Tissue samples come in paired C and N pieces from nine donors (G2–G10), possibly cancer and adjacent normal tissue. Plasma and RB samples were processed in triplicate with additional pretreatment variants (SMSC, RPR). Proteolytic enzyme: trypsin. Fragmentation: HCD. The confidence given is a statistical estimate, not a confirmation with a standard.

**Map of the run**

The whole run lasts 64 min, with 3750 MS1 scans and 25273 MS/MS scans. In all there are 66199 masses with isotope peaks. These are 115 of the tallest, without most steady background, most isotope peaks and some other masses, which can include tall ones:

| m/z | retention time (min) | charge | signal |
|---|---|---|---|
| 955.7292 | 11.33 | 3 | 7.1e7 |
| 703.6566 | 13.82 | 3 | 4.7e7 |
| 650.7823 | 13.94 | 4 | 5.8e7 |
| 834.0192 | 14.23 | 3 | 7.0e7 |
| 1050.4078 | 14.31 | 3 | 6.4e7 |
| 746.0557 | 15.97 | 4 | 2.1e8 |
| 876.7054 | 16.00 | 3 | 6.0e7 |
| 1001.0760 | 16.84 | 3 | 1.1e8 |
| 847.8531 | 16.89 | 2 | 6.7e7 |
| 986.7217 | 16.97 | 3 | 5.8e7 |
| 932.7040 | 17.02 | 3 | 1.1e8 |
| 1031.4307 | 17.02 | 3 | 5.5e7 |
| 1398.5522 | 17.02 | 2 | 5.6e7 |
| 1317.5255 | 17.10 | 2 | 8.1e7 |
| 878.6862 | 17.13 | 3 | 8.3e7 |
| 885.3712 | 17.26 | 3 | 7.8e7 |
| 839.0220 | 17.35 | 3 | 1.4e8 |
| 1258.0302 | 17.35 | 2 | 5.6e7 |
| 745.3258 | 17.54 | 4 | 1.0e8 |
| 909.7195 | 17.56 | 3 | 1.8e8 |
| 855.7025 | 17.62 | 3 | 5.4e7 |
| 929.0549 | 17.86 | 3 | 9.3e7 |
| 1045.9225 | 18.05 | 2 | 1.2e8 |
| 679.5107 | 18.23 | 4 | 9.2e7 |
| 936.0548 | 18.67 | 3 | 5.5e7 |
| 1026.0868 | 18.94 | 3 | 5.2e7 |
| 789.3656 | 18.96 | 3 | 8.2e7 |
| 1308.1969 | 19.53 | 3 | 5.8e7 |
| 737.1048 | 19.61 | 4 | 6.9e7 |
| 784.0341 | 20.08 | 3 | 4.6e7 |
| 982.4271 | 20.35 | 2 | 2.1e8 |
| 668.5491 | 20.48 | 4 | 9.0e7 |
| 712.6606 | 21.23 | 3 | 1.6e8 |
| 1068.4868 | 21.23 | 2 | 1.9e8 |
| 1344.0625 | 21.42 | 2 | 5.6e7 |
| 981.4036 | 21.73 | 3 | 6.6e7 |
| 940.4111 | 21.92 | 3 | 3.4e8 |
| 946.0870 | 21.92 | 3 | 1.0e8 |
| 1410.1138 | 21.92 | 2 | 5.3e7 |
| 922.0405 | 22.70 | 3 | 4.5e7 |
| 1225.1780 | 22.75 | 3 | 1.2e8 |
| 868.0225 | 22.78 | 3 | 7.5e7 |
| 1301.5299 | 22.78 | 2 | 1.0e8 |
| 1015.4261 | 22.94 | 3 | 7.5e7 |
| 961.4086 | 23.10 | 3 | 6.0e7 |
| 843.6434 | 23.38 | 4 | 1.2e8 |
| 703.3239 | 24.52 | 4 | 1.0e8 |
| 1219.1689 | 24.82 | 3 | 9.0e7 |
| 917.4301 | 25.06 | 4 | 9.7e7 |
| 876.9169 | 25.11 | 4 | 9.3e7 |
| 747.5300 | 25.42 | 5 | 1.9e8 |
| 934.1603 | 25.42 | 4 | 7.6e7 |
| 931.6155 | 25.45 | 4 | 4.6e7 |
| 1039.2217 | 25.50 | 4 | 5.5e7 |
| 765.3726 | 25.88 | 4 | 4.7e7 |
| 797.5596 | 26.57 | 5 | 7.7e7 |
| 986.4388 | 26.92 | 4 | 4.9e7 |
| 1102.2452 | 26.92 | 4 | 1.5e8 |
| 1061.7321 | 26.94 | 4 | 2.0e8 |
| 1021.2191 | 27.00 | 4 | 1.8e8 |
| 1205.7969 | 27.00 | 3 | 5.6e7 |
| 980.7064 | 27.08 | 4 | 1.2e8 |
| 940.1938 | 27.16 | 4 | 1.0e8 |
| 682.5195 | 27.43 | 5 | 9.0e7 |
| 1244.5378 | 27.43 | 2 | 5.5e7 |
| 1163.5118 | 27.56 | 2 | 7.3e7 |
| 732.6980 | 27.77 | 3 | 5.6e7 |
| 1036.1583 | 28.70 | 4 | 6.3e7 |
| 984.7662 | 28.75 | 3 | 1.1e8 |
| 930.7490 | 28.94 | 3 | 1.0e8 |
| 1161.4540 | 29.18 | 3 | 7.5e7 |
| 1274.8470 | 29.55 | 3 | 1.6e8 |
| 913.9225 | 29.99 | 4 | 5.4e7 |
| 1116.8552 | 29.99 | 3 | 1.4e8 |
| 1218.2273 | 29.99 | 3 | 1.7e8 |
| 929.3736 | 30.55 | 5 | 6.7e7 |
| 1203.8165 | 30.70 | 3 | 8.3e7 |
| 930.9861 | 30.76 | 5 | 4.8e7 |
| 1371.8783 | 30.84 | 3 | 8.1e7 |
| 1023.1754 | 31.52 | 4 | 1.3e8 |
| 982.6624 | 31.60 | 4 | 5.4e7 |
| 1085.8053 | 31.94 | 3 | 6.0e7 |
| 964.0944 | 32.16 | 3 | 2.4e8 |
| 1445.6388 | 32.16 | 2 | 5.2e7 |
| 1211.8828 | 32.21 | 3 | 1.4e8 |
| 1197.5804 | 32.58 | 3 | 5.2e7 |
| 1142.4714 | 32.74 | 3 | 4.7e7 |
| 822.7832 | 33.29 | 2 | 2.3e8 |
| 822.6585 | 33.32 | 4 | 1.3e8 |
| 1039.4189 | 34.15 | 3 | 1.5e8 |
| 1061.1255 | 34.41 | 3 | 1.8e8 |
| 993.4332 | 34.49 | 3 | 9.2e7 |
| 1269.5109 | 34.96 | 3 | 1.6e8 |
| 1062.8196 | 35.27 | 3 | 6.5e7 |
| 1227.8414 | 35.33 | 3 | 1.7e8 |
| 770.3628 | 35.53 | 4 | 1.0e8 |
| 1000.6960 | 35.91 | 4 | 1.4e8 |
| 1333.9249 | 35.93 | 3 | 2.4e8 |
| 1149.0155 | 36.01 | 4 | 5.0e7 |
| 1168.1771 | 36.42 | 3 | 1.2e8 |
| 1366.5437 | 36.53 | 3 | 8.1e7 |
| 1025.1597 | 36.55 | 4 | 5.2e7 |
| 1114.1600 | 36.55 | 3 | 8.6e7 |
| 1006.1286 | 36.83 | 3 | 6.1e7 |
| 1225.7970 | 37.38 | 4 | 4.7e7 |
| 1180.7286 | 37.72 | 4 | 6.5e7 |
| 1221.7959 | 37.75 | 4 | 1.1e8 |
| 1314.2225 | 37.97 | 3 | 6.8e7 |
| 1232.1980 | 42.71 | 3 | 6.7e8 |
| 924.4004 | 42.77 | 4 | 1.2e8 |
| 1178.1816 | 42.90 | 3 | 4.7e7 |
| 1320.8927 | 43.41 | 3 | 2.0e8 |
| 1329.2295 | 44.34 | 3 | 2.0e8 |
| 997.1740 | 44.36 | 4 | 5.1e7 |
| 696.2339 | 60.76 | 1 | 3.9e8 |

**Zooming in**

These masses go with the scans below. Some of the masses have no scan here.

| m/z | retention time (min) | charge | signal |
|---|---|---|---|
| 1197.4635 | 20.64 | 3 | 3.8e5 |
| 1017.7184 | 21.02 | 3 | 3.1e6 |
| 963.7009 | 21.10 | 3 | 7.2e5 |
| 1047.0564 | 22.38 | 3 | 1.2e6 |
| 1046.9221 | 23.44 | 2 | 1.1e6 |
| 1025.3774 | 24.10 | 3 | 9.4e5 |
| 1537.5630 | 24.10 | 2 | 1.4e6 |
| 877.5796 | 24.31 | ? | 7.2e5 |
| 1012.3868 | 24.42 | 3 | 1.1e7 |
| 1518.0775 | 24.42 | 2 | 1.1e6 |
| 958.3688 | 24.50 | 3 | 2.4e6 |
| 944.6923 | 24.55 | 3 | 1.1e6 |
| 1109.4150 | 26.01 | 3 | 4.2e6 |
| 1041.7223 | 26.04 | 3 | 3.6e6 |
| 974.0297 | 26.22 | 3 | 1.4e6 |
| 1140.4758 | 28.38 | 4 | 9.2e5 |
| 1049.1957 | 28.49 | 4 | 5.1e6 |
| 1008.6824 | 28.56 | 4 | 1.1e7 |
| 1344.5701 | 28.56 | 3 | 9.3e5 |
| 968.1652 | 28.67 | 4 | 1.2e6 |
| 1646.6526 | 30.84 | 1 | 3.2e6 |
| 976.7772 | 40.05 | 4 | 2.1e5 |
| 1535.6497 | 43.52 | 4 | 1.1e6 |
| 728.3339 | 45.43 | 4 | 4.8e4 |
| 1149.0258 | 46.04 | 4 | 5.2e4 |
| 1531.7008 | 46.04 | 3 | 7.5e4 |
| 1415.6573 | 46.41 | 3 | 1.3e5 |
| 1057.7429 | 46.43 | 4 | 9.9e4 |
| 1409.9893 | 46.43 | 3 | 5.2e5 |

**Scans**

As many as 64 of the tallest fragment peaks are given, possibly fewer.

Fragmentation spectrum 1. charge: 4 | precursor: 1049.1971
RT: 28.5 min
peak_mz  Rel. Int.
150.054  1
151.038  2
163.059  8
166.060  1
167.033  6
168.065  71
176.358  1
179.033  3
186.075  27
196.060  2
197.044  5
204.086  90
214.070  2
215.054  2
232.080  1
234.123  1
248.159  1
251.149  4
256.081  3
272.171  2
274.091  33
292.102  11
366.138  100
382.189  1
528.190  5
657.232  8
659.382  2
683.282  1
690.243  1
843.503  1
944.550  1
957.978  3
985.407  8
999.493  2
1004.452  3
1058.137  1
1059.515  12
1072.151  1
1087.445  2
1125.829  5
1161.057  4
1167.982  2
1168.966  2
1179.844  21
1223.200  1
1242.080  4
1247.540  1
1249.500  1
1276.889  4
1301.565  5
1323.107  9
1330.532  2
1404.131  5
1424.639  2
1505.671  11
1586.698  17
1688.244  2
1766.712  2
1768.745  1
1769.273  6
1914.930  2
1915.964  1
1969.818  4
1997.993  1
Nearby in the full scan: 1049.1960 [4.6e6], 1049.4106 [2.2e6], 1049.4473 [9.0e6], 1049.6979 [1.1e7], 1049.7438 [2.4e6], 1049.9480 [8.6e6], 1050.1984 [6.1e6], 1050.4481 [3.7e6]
Proposed peptide: IHMDC[Carbamidomethyl]SN[Glycan:HexNAc5Hex6NeuAc1]LTALATSKPR - very likely
What each peak is: [(168.065, "ox HexNAc-2H2O"), (186.075, "ox HexNAc-H2O"), (204.086, "ox HexNAc"), (251.149, "b2+"), (272.171, "y2+"), (274.091, "ox NeuAc-H2O"), (292.102, "ox NeuAc"), (366.138, "ox HexHexNAc"), (382.189, "b3+"), (528.190, "ox Hex2HexNAc"), (657.232, "ox HexHexNAcNeuAc"), (659.382, "y6+"), (843.503, "y8+"), (944.550, "y9+"), (957.978, "Y0++"), (1059.515, "Y1++"), (1161.057, "Y2++"), (1242.080, "Y3++"), (1323.107, "Y4++"), (1404.131, "Y5++")]

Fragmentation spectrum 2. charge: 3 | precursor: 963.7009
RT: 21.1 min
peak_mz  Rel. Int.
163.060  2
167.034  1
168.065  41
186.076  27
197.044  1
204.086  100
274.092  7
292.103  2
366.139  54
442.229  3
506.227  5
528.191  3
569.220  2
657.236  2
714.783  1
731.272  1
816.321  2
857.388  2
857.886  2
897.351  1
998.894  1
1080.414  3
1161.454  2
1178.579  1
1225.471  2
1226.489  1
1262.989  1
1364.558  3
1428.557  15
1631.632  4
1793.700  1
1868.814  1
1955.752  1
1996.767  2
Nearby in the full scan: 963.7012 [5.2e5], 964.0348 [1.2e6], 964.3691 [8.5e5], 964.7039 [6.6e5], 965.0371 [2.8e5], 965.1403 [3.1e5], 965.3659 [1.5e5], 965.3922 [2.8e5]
Proposed peptide: no peptide assigned

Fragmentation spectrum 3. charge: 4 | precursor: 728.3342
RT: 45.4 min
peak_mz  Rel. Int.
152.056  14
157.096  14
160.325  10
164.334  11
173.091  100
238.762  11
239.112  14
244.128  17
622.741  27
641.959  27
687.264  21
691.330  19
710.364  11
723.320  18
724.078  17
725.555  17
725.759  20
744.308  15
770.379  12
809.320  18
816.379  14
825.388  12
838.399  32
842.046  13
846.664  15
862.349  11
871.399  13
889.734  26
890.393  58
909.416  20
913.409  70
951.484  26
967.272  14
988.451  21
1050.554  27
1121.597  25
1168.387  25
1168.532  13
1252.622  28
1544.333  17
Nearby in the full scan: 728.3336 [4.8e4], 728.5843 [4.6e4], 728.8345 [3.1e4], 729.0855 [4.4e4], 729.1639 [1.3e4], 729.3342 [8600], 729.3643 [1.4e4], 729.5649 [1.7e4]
Proposed peptide: TAAGSGHPTSC[Carbamidomethyl]C[Carbamidomethyl]SAAEIMAVLFFHTMR - very likely
What each peak is: [(173.091, "b2+"), (239.112, "internal-HT"), (244.128, "b3+"), (691.330, "y5+"), (724.078, "parent-NH3++++"), (838.399, "y6+"), (889.734, "y24+++"), (913.409, "y25+++"), (951.484, "y7+"), (1050.554, "y8+"), (1121.597, "y9+"), (1252.622, "y10+")]

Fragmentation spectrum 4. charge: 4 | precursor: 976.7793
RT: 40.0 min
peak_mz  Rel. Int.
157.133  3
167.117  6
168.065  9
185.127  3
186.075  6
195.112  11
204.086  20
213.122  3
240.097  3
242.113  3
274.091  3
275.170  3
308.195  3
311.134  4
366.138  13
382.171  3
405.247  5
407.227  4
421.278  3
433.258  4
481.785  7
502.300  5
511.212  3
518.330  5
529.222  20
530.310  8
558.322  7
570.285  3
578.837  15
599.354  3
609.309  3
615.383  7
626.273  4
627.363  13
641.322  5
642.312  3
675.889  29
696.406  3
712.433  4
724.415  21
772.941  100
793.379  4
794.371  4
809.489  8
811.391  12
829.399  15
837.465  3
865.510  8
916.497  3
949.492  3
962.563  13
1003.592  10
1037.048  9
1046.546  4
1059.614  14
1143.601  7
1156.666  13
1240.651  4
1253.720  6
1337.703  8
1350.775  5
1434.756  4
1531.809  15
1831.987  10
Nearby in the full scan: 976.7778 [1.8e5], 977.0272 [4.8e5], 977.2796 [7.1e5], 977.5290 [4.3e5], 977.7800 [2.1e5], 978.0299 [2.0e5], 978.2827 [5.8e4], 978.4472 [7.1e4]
Proposed peptide: ALEQQASTPPPPPPPPLLPGSSAEPPPPPPPPPLPSVGAK - very likely
What each peak is: [(157.133, "a2+"), (167.117, "b2-H2O+"), (185.127, "b2+"), (195.112, "internal-PP"), (242.113, "internal-PGS"), (275.170, "y3+"), (308.195, "internal-PPL"), (405.247, "internal-PPPL"), (421.278, "internal-PPLL"), (433.258, "y9++"), (481.785, "y10++"), (502.300, "internal-PPPPL"), (518.330, "internal-PPPLL"), (529.222, "internal-PGSSAE"), (530.310, "y11++"), (558.322, "y6+"), (570.285, "b5+"), (578.837, "y12++"), (599.354, "internal-PPPPPL"), (615.383, "internal-PPPPLL"), (627.363, "y13++"), (641.322, "b6+"), (675.889, "y14++"), (724.415, "y15++"), (772.941, "y16++"), (811.391, "b8-H2O+"), (829.399, "b8+"), (837.465, "y17++"), (865.510, "y9+"), (916.497, "y19++"), (962.563, "y10+"), (1037.048, "y22++"), (1059.614, "y11+"), (1156.666, "y12+"), (1253.720, "y13+"), (1350.775, "y14+"), (1831.987, "b18+")]

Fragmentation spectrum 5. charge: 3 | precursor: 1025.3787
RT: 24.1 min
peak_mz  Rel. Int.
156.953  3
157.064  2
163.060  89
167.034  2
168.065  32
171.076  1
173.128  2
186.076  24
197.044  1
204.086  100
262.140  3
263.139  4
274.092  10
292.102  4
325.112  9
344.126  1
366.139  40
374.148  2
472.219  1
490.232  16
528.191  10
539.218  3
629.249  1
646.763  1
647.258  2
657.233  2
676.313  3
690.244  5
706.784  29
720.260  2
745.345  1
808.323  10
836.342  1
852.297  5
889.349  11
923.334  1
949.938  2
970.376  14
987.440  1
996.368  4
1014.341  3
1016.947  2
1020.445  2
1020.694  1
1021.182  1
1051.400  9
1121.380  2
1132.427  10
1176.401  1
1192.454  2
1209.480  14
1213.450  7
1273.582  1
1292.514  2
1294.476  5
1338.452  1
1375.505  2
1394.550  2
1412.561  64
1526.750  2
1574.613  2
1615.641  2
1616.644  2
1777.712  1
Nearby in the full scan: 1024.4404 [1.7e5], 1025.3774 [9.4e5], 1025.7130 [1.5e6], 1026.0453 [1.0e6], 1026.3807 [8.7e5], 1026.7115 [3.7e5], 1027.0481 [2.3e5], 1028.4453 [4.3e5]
Proposed peptide: VNC[Carbamidomethyl]C[Carbamidomethyl]WPMDK plus an N-glycan near 1865 Da; its composition is open - very likely
What each peak is: [(168.065, "ox HexNAc-2H2O"), (186.076, "ox HexNAc-H2O"), (204.086, "ox HexNAc"), (262.140, "y2+"), (344.126, "internal-PMD"), (366.139, "ox HexHexNAc"), (374.148, "b3+"), (472.219, "y4-H2O+"), (490.232, "y4+"), (528.191, "ox Hex2HexNAc"), (539.218, "Y2+++"), (647.258, "Y4+++"), (676.313, "y5+"), (706.784, "Y1++"), (720.260, "b5+"), (808.323, "Y2++"), (836.342, "y6+"), (889.349, "Y3++"), (970.376, "Y4++"), (996.368, "y7+"), (1051.400, "Y5++"), (1209.480, "Y0+"), (1412.561, "Y1+"), (1615.641, "Y2+"), (1616.644, "Y2+ iso1"), (1777.712, "Y3+")]

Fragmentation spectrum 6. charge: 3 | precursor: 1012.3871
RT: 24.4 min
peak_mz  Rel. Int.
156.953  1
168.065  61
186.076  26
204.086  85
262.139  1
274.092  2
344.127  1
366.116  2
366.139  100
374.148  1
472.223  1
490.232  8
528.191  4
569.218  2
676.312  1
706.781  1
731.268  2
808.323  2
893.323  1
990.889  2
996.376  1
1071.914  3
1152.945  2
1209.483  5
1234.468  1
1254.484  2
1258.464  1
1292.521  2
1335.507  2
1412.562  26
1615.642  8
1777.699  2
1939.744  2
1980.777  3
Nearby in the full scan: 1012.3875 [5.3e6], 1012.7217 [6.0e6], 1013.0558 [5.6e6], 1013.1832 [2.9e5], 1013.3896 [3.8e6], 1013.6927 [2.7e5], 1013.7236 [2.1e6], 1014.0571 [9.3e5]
Proposed peptide: VN[Glycan:HexNAc5Hex5]C[Carbamidomethyl]C[Carbamidomethyl]WPMDK - very likely
What each peak is: [(168.065, "ox HexNAc-2H2O"), (186.076, "ox HexNAc-H2O"), (204.086, "ox HexNAc"), (262.139, "y2+"), (344.127, "internal-PMD"), (366.139, "ox HexHexNAc"), (374.148, "b3+"), (472.223, "y4-H2O+"), (490.232, "y4+"), (528.191, "ox Hex2HexNAc"), (676.312, "y5+"), (706.781, "Y1++"), (808.323, "Y2++"), (996.376, "y7+"), (1209.483, "Y0+"), (1412.562, "Y1+"), (1615.642, "Y2+"), (1777.699, "Y3+"), (1939.744, "Y4+")]

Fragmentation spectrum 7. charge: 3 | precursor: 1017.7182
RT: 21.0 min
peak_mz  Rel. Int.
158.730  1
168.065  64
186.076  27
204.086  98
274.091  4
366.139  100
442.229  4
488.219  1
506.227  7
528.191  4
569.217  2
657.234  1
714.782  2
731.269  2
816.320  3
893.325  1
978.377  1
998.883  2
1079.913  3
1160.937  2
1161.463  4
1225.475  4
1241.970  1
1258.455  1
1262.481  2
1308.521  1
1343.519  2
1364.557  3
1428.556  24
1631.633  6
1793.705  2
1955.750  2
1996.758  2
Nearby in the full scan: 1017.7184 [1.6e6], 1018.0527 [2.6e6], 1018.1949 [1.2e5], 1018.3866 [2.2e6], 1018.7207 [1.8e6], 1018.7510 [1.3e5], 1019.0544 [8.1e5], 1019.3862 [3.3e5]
Proposed peptide: not identified

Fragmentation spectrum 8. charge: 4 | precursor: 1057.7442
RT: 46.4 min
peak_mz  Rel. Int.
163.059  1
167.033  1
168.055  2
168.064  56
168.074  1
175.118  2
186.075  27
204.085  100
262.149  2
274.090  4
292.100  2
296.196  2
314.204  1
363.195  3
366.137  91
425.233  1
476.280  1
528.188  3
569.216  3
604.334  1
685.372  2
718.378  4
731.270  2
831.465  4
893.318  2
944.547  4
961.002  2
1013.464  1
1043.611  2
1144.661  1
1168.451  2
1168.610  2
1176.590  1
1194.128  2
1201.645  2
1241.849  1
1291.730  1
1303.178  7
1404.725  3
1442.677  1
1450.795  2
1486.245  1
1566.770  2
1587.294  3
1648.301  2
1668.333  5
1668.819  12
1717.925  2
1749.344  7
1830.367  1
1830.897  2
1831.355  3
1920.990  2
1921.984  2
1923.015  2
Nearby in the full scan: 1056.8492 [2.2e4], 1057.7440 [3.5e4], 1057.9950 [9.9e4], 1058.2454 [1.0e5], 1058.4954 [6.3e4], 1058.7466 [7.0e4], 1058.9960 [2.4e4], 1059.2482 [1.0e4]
Proposed peptide: LSLLEEPGNGTFTVILNQLTSR with an N-glycan of about 1826 Da, composition not settled - very likely
What each peak is: [(168.064, "ox HexNAc-2H2O"), (175.118, "y1+"), (186.075, "ox HexNAc-H2O"), (204.085, "ox HexNAc"), (262.149, "y2+"), (296.196, "b3-H2O+"), (314.204, "b3+"), (363.195, "y3+"), (366.137, "ox HexHexNAc"), (476.280, "y4+"), (528.188, "ox Hex2HexNAc"), (604.334, "y5+"), (685.372, "b6+"), (718.378, "y6+"), (831.465, "y7+"), (944.547, "y8+"), (1043.611, "y9+"), (1144.661, "y10+"), (1201.645, "Y0++"), (1291.730, "y11+"), (1303.178, "Y1++"), (1404.725, "Y2++"), (1566.770, "Y4++"), (1717.925, "y16+")]

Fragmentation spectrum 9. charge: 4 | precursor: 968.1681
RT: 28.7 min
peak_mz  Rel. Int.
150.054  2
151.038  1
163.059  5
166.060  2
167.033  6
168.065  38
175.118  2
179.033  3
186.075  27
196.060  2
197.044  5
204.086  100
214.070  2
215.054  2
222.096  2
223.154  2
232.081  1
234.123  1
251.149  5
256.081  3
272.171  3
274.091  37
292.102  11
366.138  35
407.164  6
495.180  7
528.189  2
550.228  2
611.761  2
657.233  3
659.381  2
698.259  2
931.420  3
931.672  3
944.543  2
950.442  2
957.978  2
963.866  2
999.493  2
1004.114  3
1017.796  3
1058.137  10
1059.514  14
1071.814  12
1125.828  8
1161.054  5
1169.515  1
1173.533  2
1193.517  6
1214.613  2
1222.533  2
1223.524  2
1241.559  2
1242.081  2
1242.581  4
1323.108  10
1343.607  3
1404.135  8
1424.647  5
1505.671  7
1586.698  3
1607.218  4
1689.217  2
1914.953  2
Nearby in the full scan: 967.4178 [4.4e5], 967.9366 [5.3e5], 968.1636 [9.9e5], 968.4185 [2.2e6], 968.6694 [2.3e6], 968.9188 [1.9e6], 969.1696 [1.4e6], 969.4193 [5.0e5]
Proposed peptide: IHMDC[Carbamidomethyl]SN[Glycan:HexNAc5Hex4NeuAc1]LTALATSKPR - very likely
What each peak is: [(168.065, "ox HexNAc-2H2O"), (175.118, "y1+"), (186.075, "ox HexNAc-H2O"), (204.086, "ox HexNAc"), (223.154, "a2+"), (251.149, "b2+"), (272.171, "y2+"), (274.091, "ox NeuAc-H2O"), (292.102, "ox NeuAc"), (366.138, "ox HexHexNAc"), (528.189, "ox Hex2HexNAc"), (657.233, "ox HexHexNAcNeuAc"), (659.381, "y6+"), (944.543, "y9+"), (957.978, "Y0++"), (1059.514, "Y1++"), (1161.054, "Y2++"), (1242.081, "Y3++"), (1242.581, "Y3++ iso1"), (1323.108, "Y4++"), (1404.135, "Y5++"), (1914.953, "Y0+")]

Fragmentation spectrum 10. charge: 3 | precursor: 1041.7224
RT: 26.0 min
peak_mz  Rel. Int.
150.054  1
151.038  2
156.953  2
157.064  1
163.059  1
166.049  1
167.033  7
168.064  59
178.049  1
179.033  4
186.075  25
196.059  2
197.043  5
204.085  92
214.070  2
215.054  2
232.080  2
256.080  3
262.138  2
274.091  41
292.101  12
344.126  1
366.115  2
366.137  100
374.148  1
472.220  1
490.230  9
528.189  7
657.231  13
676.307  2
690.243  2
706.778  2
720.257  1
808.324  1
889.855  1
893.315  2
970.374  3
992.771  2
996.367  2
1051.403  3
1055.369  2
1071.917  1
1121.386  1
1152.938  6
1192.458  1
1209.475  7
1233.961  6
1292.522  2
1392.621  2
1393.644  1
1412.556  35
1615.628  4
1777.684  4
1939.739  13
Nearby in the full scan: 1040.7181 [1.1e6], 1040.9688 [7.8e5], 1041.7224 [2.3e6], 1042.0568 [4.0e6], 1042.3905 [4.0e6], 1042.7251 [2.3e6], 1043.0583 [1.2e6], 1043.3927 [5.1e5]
Proposed peptide: VN[Glycan:HexNAc4Hex5NeuAc1]C[Carbamidomethyl]C[Carbamidomethyl]WPMDK - very likely
What each peak is: [(168.064, "ox HexNAc-2H2O"), (186.075, "ox HexNAc-H2O"), (204.085, "ox HexNAc"), (262.138, "y2+"), (274.091, "ox NeuAc-H2O"), (292.101, "ox NeuAc"), (344.126, "internal-PMD"), (366.137, "ox HexHexNAc"), (374.148, "b3+"), (472.220, "y4-H2O+"), (490.230, "y4+"), (528.189, "ox Hex2HexNAc"), (657.231, "ox HexHexNAcNeuAc"), (676.307, "y5+"), (706.778, "Y1++"), (720.257, "b5+"), (808.324, "Y2++"), (970.374, "Y4++"), (996.367, "y7+"), (1051.403, "Y5++"), (1209.475, "Y0+"), (1412.556, "Y1+"), (1615.628, "Y2+"), (1777.684, "Y3+"), (1939.739, "Y4+")]

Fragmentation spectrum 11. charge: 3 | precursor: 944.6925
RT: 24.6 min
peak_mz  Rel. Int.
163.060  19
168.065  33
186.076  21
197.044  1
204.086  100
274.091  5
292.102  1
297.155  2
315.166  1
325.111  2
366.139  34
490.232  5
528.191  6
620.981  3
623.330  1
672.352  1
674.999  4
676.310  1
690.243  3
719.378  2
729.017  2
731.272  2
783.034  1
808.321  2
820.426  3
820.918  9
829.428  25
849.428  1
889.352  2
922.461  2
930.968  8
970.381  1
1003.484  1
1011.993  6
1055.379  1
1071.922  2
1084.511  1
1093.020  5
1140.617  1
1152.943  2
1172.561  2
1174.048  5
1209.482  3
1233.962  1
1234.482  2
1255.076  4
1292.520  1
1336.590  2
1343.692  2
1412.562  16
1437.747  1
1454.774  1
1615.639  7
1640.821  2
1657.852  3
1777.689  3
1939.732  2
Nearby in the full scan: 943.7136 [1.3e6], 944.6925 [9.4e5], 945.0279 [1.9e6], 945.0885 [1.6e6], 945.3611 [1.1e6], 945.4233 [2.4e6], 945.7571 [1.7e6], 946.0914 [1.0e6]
Proposed peptide: VNC[Carbamidomethyl]C[Carbamidomethyl]WPMDK carrying about 1623 Da of N-glycan of unsettled composition - very likely
What each peak is: [(168.065, "ox HexNAc-2H2O"), (186.076, "ox HexNAc-H2O"), (204.086, "ox HexNAc"), (366.139, "ox HexHexNAc"), (490.232, "y4+"), (528.191, "ox Hex2HexNAc"), (676.310, "y5+"), (808.321, "Y2++"), (889.352, "Y3++"), (970.381, "Y4++"), (1209.482, "Y0+"), (1412.562, "Y1+"), (1615.639, "Y2+"), (1777.689, "Y3+"), (1939.732, "Y4+")]

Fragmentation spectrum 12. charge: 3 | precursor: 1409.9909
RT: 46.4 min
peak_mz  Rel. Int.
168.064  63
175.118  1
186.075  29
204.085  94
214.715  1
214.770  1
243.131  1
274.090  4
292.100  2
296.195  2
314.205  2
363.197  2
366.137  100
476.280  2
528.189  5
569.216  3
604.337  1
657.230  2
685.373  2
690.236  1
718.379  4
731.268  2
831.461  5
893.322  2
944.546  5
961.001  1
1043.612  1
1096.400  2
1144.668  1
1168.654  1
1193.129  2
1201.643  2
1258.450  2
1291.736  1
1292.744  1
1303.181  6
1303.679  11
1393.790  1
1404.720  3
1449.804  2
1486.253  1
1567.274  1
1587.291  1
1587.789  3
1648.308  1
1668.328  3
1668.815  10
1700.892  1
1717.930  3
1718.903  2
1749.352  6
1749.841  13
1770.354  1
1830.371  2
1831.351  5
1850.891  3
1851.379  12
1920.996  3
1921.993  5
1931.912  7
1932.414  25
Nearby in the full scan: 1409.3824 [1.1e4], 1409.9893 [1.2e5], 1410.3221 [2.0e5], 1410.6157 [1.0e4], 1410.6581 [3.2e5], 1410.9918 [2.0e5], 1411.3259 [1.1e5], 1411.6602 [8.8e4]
Proposed peptide: LSLLEEPGNGTFTVILNQLTSR with an N-glycan of about 1826 Da, composition not settled - very likely
What each peak is: [(168.064, "ox HexNAc-2H2O"), (175.118, "y1+"), (186.075, "ox HexNAc-H2O"), (204.085, "ox HexNAc"), (243.131, "internal-LE"), (296.195, "b3-H2O+"), (314.205, "b3+"), (363.197, "y3+"), (366.137, "ox HexHexNAc"), (476.280, "y4+"), (528.189, "ox Hex2HexNAc"), (604.337, "y5+"), (685.373, "b6+"), (718.379, "y6+"), (831.461, "y7+"), (944.546, "y8+"), (1043.612, "y9+"), (1144.668, "y10+"), (1201.643, "Y0++"), (1291.736, "y11+"), (1292.744, "y11+ iso1"), (1303.181, "Y1++"), (1303.679, "Y1++ iso1"), (1404.720, "Y2++"), (1449.804, "y13+"), (1700.892, "y16-NH3+"), (1717.930, "y16+")]

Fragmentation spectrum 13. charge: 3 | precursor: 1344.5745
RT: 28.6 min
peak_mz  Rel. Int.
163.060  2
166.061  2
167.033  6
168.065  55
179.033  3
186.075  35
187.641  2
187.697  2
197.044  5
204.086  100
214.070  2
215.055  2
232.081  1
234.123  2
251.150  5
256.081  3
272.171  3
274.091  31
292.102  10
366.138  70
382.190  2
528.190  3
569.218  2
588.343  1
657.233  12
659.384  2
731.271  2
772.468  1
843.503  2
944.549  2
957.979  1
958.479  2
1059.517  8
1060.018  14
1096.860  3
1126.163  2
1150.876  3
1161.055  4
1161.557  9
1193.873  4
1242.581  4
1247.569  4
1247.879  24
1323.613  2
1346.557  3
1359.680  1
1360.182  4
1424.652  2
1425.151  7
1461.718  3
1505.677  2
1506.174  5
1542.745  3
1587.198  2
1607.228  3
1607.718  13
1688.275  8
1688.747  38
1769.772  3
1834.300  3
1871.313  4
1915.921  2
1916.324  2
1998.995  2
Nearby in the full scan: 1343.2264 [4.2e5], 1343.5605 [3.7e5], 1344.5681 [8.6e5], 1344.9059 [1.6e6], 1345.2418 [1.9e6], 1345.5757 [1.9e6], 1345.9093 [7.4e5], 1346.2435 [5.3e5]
Proposed peptide: IHMDC[Carbamidomethyl]SN[Glycan:HexNAc5Hex5NeuAc1]LTALATSKPR - very likely
What each peak is: [(168.065, "ox HexNAc-2H2O"), (186.075, "ox HexNAc-H2O"), (204.086, "ox HexNAc"), (251.150, "b2+"), (272.171, "y2+"), (274.091, "ox NeuAc-H2O"), (292.102, "ox NeuAc"), (366.138, "ox HexHexNAc"), (382.190, "b3+"), (528.190, "ox Hex2HexNAc"), (588.343, "y5+"), (657.233, "ox HexHexNAcNeuAc"), (659.384, "y6+"), (772.468, "y7+"), (843.503, "y8+"), (944.549, "y9+"), (957.979, "Y0++"), (958.479, "Y0++ iso1"), (1059.517, "Y1++"), (1060.018, "Y1++ iso1"), (1161.055, "Y2++"), (1161.557, "Y2++ iso1")]

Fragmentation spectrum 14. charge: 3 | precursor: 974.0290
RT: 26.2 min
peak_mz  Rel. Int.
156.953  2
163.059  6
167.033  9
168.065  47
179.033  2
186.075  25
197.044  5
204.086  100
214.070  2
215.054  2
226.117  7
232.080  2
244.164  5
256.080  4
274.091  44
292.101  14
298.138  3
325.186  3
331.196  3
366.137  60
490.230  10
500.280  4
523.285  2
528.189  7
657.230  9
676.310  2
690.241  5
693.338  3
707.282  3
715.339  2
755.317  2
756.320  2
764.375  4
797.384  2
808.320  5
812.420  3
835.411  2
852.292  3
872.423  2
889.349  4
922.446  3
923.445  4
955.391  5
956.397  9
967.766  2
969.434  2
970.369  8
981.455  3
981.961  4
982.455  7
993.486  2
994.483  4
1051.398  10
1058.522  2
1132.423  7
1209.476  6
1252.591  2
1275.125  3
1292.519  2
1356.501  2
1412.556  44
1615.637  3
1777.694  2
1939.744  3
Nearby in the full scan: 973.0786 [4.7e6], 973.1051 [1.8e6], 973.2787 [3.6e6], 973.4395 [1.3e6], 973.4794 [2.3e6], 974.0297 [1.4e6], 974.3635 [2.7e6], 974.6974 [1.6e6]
Proposed peptide: VN[Glycan:HexNAc3Hex5NeuAc1]C[Carbamidomethyl]C[Carbamidomethyl]WPMDK - very likely
What each peak is: [(168.065, "ox HexNAc-2H2O"), (186.075, "ox HexNAc-H2O"), (204.086, "ox HexNAc"), (274.091, "ox NeuAc-H2O"), (292.101, "ox NeuAc"), (366.137, "ox HexHexNAc"), (490.230, "y4+"), (528.189, "ox Hex2HexNAc"), (657.230, "ox HexHexNAcNeuAc"), (676.310, "y5+"), (808.320, "Y2++"), (889.349, "Y3++"), (970.369, "Y4++"), (1051.398, "Y5++"), (1209.476, "Y0+"), (1412.556, "Y1+"), (1615.637, "Y2+"), (1777.694, "Y3+"), (1939.744, "Y4+")]

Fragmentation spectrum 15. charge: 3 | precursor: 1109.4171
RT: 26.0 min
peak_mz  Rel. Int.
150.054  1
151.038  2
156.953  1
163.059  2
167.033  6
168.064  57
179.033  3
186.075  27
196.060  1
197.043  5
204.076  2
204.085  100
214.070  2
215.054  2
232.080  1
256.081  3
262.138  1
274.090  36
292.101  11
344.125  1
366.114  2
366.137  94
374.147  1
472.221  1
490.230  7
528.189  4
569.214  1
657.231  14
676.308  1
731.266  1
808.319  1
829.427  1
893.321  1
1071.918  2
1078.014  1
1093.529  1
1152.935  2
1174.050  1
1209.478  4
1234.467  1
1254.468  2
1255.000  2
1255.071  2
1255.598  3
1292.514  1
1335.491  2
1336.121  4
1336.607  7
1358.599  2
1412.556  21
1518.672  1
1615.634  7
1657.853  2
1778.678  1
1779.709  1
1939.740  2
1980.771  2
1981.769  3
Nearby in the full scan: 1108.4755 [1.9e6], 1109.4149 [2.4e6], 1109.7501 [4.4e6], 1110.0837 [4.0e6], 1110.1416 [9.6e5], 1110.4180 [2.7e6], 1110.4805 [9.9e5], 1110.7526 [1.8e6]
Proposed peptide: VN[Glycan:HexNAc5Hex5NeuAc1]C[Carbamidomethyl]C[Carbamidomethyl]WPMDK - very likely
What each peak is: [(168.064, "ox HexNAc-2H2O"), (186.075, "ox HexNAc-H2O"), (204.085, "ox HexNAc"), (262.138, "y2+"), (274.090, "ox NeuAc-H2O"), (292.101, "ox NeuAc"), (344.125, "internal-PMD"), (366.137, "ox HexHexNAc"), (374.147, "b3+"), (472.221, "y4-H2O+"), (490.230, "y4+"), (528.189, "ox Hex2HexNAc"), (657.231, "ox HexHexNAcNeuAc"), (676.308, "y5+"), (808.319, "Y2++"), (1209.478, "Y0+"), (1412.556, "Y1+"), (1615.634, "Y2+"), (1939.740, "Y4+")]

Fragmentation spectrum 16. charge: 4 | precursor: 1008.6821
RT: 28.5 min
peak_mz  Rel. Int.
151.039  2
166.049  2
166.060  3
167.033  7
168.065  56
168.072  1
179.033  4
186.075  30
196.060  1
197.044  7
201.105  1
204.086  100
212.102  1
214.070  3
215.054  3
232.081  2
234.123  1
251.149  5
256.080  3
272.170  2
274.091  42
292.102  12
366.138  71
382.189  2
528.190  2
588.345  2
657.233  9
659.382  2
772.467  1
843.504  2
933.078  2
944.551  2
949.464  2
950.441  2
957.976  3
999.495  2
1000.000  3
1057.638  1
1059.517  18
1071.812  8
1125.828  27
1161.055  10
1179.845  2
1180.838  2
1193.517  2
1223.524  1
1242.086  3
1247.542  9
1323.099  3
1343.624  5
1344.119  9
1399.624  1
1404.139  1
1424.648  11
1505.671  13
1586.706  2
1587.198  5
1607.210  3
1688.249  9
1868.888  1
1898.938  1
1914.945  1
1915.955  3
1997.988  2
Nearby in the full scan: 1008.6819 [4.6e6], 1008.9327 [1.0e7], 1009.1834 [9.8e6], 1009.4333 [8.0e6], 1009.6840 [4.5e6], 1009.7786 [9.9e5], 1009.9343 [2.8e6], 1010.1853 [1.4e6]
Proposed peptide: IHMDC[Carbamidomethyl]SN[Glycan:HexNAc5Hex5NeuAc1]LTALATSKPR - very likely
What each peak is: [(168.065, "ox HexNAc-2H2O"), (186.075, "ox HexNAc-H2O"), (204.086, "ox HexNAc"), (251.149, "b2+"), (272.170, "y2+"), (274.091, "ox NeuAc-H2O"), (292.102, "ox NeuAc"), (366.138, "ox HexHexNAc"), (382.189, "b3+"), (528.190, "ox Hex2HexNAc"), (588.345, "y5+"), (657.233, "ox HexHexNAcNeuAc"), (659.382, "y6+"), (772.467, "y7+"), (843.504, "y8+"), (944.551, "y9+"), (957.976, "Y0++"), (1057.638, "y10+"), (1059.517, "Y1++"), (1161.055, "Y2++"), (1242.086, "Y3++"), (1323.099, "Y4++"), (1404.139, "Y5++"), (1914.945, "Y0+"), (1915.955, "Y0+ iso1")]

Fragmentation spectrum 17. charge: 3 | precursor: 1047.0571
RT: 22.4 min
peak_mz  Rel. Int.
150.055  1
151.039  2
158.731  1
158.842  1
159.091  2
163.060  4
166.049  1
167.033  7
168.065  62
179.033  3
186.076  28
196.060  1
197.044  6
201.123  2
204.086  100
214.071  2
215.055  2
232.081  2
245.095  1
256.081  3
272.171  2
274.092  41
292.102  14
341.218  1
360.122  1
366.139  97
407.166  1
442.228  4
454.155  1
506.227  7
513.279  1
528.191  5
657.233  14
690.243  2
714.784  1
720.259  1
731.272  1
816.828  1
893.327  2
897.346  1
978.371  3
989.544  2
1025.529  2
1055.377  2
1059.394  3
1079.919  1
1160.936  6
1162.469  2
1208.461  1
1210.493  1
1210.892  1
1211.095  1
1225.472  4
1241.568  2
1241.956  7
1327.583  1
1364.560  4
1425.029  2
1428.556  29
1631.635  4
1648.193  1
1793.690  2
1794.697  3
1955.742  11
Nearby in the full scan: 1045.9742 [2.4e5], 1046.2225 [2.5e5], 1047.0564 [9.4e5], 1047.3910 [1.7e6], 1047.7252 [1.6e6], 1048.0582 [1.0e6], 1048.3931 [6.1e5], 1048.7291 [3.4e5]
Proposed peptide: none found

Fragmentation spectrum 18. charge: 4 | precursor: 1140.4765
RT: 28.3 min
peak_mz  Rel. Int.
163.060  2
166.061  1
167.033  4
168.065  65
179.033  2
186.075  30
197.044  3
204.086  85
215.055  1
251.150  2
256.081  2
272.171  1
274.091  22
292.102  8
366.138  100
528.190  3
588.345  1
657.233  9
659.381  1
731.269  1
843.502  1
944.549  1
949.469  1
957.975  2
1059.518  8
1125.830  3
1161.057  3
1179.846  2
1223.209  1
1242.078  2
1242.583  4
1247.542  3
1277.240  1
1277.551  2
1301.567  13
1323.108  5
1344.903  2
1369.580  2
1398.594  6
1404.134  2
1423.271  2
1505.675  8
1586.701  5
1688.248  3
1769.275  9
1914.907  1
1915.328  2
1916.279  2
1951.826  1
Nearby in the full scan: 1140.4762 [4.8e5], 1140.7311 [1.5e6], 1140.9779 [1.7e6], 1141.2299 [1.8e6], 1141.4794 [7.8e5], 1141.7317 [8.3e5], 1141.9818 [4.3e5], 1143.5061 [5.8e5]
Proposed peptide: IHMDC[Carbamidomethyl]SN[Glycan:HexNAc6Hex7NeuAc1]LTALATSKPR - very likely
What each peak is: [(168.065, "ox HexNAc-2H2O"), (186.075, "ox HexNAc-H2O"), (204.086, "ox HexNAc"), (251.150, "b2+"), (272.171, "y2+"), (274.091, "ox NeuAc-H2O"), (292.102, "ox NeuAc"), (366.138, "ox HexHexNAc"), (528.190, "ox Hex2HexNAc"), (588.345, "y5+"), (657.233, "ox HexHexNAcNeuAc"), (659.381, "y6+"), (843.502, "y8+"), (944.549, "y9+"), (957.975, "Y0++"), (1059.518, "Y1++"), (1161.057, "Y2++"), (1242.078, "Y3++"), (1242.583, "Y3++ iso1"), (1323.108, "Y4++"), (1404.134, "Y5++")]

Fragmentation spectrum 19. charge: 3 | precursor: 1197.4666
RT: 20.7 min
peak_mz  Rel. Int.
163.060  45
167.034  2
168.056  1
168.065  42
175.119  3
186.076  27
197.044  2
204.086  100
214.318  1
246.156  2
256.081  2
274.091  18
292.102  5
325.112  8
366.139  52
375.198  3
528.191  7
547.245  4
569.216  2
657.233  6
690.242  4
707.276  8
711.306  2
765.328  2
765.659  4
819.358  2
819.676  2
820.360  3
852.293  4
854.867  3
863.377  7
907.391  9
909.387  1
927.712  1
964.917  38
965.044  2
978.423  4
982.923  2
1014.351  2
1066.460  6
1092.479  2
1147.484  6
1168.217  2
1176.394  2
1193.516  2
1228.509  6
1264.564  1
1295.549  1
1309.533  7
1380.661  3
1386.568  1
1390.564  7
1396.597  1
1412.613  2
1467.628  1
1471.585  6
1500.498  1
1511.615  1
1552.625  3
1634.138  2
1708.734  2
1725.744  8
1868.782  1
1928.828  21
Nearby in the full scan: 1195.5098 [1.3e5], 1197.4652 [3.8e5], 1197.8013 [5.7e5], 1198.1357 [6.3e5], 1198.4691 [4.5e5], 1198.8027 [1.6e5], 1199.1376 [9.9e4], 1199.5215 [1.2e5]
Proposed peptide: LTSC[Carbamidomethyl]ATNASIC[Carbamidomethyl]GDEAR carrying about 1865 Da of N-glycan of unsettled composition - very likely
What each peak is: [(168.065, "ox HexNAc-2H2O"), (175.119, "y1+"), (186.076, "ox HexNAc-H2O"), (204.086, "ox HexNAc"), (246.156, "y2+"), (366.139, "ox HexHexNAc"), (375.198, "y3+"), (528.191, "ox Hex2HexNAc"), (547.245, "y5+"), (690.242, "y6-NH3+"), (707.276, "y6+"), (711.306, "Y2+++"), (765.328, "Y3+++"), (765.659, "Y3+++ iso1"), (819.358, "b8+"), (820.360, "y7+"), (863.377, "Y0++"), (907.391, "y8+"), (964.917, "Y1++"), (978.423, "y9+"), (1066.460, "Y2++"), (1092.479, "y10+"), (1147.484, "Y3++"), (1193.516, "y11+"), (1228.509, "Y4++"), (1264.564, "y12+"), (1309.533, "Y5++"), (1511.615, "y14+"), (1725.744, "Y0+"), (1928.828, "Y1+")]

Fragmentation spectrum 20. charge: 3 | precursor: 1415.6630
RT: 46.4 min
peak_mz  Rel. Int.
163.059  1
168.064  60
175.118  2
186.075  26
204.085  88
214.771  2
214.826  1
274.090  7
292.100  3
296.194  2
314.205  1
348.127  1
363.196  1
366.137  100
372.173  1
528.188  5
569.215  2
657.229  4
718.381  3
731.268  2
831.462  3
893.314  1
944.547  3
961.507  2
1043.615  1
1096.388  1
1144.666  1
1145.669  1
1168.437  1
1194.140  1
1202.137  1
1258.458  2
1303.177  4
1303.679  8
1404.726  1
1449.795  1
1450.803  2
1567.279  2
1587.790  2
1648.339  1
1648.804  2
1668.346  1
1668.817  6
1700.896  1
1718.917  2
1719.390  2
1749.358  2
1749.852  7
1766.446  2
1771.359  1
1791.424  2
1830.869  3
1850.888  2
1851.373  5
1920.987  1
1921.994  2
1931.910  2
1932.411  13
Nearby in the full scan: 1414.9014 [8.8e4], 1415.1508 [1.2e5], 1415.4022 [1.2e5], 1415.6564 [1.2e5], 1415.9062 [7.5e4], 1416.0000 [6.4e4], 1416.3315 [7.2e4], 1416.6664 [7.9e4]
Proposed peptide: LSLLEEPGNGTFTVILNQLTSR carrying about 1841 Da of N-glycan of unsettled composition, taking the precursor as the M+2 isotope peak - very likely
What each peak is: [(168.064, "ox HexNAc-2H2O"), (175.118, "y1+"), (186.075, "ox HexNAc-H2O"), (204.085, "ox HexNAc"), (274.090, "ox NeuAc-H2O"), (292.100, "ox NeuAc"), (296.194, "b3-H2O+"), (314.205, "b3+"), (363.196, "y3+"), (366.137, "ox HexHexNAc"), (372.173, "internal-LEE"), (528.188, "ox Hex2HexNAc"), (657.229, "ox HexHexNAcNeuAc"), (718.381, "y6+"), (831.462, "y7+"), (944.547, "y8+"), (1043.615, "y9+"), (1144.666, "y10+"), (1145.669, "y10+ iso1"), (1303.177, "Y1++"), (1303.679, "Y1++ iso1"), (1404.726, "Y2++"), (1449.795, "y13+"), (1450.803, "y13+ iso1"), (1700.896, "y16-NH3+")]

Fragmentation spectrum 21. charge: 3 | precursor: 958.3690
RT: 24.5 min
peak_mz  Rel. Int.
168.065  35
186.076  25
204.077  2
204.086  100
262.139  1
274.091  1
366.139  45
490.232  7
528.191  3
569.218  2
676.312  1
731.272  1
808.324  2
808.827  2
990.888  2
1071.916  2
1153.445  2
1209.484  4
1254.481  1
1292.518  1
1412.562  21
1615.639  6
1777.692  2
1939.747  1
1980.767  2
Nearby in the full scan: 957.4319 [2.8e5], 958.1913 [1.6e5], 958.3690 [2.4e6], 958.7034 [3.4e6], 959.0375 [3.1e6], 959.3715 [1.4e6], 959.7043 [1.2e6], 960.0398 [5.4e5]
Proposed peptide: VN[Glycan:HexNAc5Hex4]C[Carbamidomethyl]C[Carbamidomethyl]WPMDK - very likely
What each peak is: [(168.065, "ox HexNAc-2H2O"), (186.076, "ox HexNAc-H2O"), (204.086, "ox HexNAc"), (262.139, "y2+"), (366.139, "ox HexHexNAc"), (490.232, "y4+"), (528.191, "ox Hex2HexNAc"), (676.312, "y5+"), (808.324, "Y2++"), (808.827, "Y2++ iso1"), (1209.484, "Y0+"), (1412.562, "Y1+"), (1615.639, "Y2+"), (1777.692, "Y3+"), (1939.747, "Y4+")]

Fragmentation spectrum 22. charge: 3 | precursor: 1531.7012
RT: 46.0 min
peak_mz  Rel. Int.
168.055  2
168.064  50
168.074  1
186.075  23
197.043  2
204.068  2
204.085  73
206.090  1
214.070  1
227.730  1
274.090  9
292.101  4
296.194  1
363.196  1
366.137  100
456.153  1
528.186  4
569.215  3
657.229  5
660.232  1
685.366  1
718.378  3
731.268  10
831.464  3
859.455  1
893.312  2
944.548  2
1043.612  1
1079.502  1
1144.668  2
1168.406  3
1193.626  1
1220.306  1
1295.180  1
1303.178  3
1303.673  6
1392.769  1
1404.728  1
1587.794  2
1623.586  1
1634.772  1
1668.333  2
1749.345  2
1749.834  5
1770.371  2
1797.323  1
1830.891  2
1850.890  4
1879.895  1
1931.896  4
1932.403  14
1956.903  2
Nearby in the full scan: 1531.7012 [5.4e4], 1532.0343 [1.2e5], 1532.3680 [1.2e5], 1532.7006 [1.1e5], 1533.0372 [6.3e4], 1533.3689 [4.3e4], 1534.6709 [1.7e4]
Proposed peptide: LSLLEEPGNGTFTVILNQLTSR plus an N-glycan near 2191 Da; its composition is open - very likely
What each peak is: [(168.064, "ox HexNAc-2H2O"), (186.075, "ox HexNAc-H2O"), (204.085, "ox HexNAc"), (296.194, "b3-H2O+"), (363.196, "y3+"), (366.137, "ox HexHexNAc"), (528.186, "ox Hex2HexNAc"), (685.366, "b6+"), (718.378, "y6+"), (831.464, "y7+"), (859.455, "y16++"), (944.548, "y8+"), (1043.612, "y9+"), (1144.668, "y10+"), (1303.178, "Y1++"), (1303.673, "Y1++ iso1"), (1392.769, "y12+"), (1404.728, "Y2++")]

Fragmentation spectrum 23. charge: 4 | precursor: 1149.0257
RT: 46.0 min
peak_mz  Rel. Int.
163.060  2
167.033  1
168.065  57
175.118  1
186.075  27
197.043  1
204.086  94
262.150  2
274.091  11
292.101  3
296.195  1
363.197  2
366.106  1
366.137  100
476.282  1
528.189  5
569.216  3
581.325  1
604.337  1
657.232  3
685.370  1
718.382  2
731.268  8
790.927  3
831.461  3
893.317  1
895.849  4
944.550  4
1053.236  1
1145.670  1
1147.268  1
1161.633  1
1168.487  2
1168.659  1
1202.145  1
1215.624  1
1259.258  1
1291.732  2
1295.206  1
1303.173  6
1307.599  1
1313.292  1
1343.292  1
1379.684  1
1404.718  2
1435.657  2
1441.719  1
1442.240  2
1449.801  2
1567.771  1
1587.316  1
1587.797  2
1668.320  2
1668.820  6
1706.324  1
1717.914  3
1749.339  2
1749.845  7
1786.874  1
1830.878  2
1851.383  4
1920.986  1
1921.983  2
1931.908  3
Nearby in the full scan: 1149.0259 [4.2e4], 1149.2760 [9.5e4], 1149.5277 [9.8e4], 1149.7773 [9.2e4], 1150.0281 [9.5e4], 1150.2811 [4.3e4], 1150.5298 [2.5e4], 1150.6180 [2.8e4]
Proposed peptide: LSLLEEPGNGTFTVILNQLTSR plus an N-glycan near 2191 Da; its composition is open - very likely
What each peak is: [(168.065, "ox HexNAc-2H2O"), (175.118, "y1+"), (186.075, "ox HexNAc-H2O"), (204.086, "ox HexNAc"), (262.150, "y2+"), (296.195, "b3-H2O+"), (363.197, "y3+"), (366.137, "ox HexHexNAc"), (476.282, "y4+"), (528.189, "ox Hex2HexNAc"), (604.337, "y5+"), (685.370, "b6+"), (718.382, "y6+"), (831.461, "y7+"), (944.550, "y8+"), (1291.732, "y11+"), (1303.173, "Y1++"), (1404.718, "Y2++"), (1441.719, "b14-NH3+"), (1449.801, "y13+"), (1717.914, "y16+")]

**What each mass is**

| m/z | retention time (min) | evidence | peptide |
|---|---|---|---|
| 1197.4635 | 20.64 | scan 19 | LTSC[Carbamidomethyl]ATNASIC[Carbamidomethyl]GDEAR with an N-glycan of about 1865 Da, composition not settled |
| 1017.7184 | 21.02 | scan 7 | no label |
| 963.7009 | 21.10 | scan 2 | no label |
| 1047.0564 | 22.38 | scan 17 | no label |
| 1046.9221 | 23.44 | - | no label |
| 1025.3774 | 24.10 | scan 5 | VNC[Carbamidomethyl]C[Carbamidomethyl]WPMDK, glycosylated (about 1865 Da of glycan, composition uncertain) |
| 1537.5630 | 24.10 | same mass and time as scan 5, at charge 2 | VNC[Carbamidomethyl]C[Carbamidomethyl]WPMDK plus an N-glycan near 1865 Da; its composition is open |
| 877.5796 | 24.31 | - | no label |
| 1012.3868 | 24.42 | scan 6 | VN[Glycan:HexNAc5Hex5]C[Carbamidomethyl]C[Carbamidomethyl]WPMDK |
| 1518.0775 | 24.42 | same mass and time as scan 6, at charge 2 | VN[Glycan:HexNAc5Hex5]C[Carbamidomethyl]C[Carbamidomethyl]WPMDK |
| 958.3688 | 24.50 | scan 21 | VN[Glycan:HexNAc5Hex4]C[Carbamidomethyl]C[Carbamidomethyl]WPMDK |
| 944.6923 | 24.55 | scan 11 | VNC[Carbamidomethyl]C[Carbamidomethyl]WPMDK with an N-glycan of about 1623 Da, composition not settled |
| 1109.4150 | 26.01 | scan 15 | VN[Glycan:HexNAc5Hex5NeuAc1]C[Carbamidomethyl]C[Carbamidomethyl]WPMDK |
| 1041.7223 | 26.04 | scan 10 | VN[Glycan:HexNAc4Hex5NeuAc1]C[Carbamidomethyl]C[Carbamidomethyl]WPMDK |
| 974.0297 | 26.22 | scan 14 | VN[Glycan:HexNAc3Hex5NeuAc1]C[Carbamidomethyl]C[Carbamidomethyl]WPMDK |
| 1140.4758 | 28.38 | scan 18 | IHMDC[Carbamidomethyl]SN[Glycan:HexNAc6Hex7NeuAc1]LTALATSKPR |
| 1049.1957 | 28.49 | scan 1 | IHMDC[Carbamidomethyl]SN[Glycan:HexNAc5Hex6NeuAc1]LTALATSKPR |
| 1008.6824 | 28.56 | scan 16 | IHMDC[Carbamidomethyl]SN[Glycan:HexNAc5Hex5NeuAc1]LTALATSKPR |
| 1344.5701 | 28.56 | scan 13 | IHMDC[Carbamidomethyl]SN[Glycan:HexNAc5Hex5NeuAc1]LTALATSKPR |
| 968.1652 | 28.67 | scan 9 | IHMDC[Carbamidomethyl]SN[Glycan:HexNAc5Hex4NeuAc1]LTALATSKPR |
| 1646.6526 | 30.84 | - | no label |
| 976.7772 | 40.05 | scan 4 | ALEQQASTPPPPPPPPLLPGSSAEPPPPPPPPPLPSVGAK |
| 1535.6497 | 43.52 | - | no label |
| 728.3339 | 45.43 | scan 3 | TAAGSGHPTSC[Carbamidomethyl]C[Carbamidomethyl]SAAEIMAVLFFHTMR |
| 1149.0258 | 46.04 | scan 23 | LSLLEEPGNGTFTVILNQLTSR with an N-glycan of about 2191 Da, composition not settled |
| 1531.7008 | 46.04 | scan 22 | LSLLEEPGNGTFTVILNQLTSR, glycosylated (about 2191 Da of glycan, composition uncertain) |
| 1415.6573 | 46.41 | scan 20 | LSLLEEPGNGTFTVILNQLTSR with an N-glycan of about 1841 Da, composition not settled, taking the precursor as the M+2 isotope peak |
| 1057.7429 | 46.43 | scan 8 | LSLLEEPGNGTFTVILNQLTSR plus an N-glycan near 1826 Da; its composition is open |
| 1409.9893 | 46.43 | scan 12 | LSLLEEPGNGTFTVILNQLTSR with an N-glycan of about 1826 Da, composition not settled |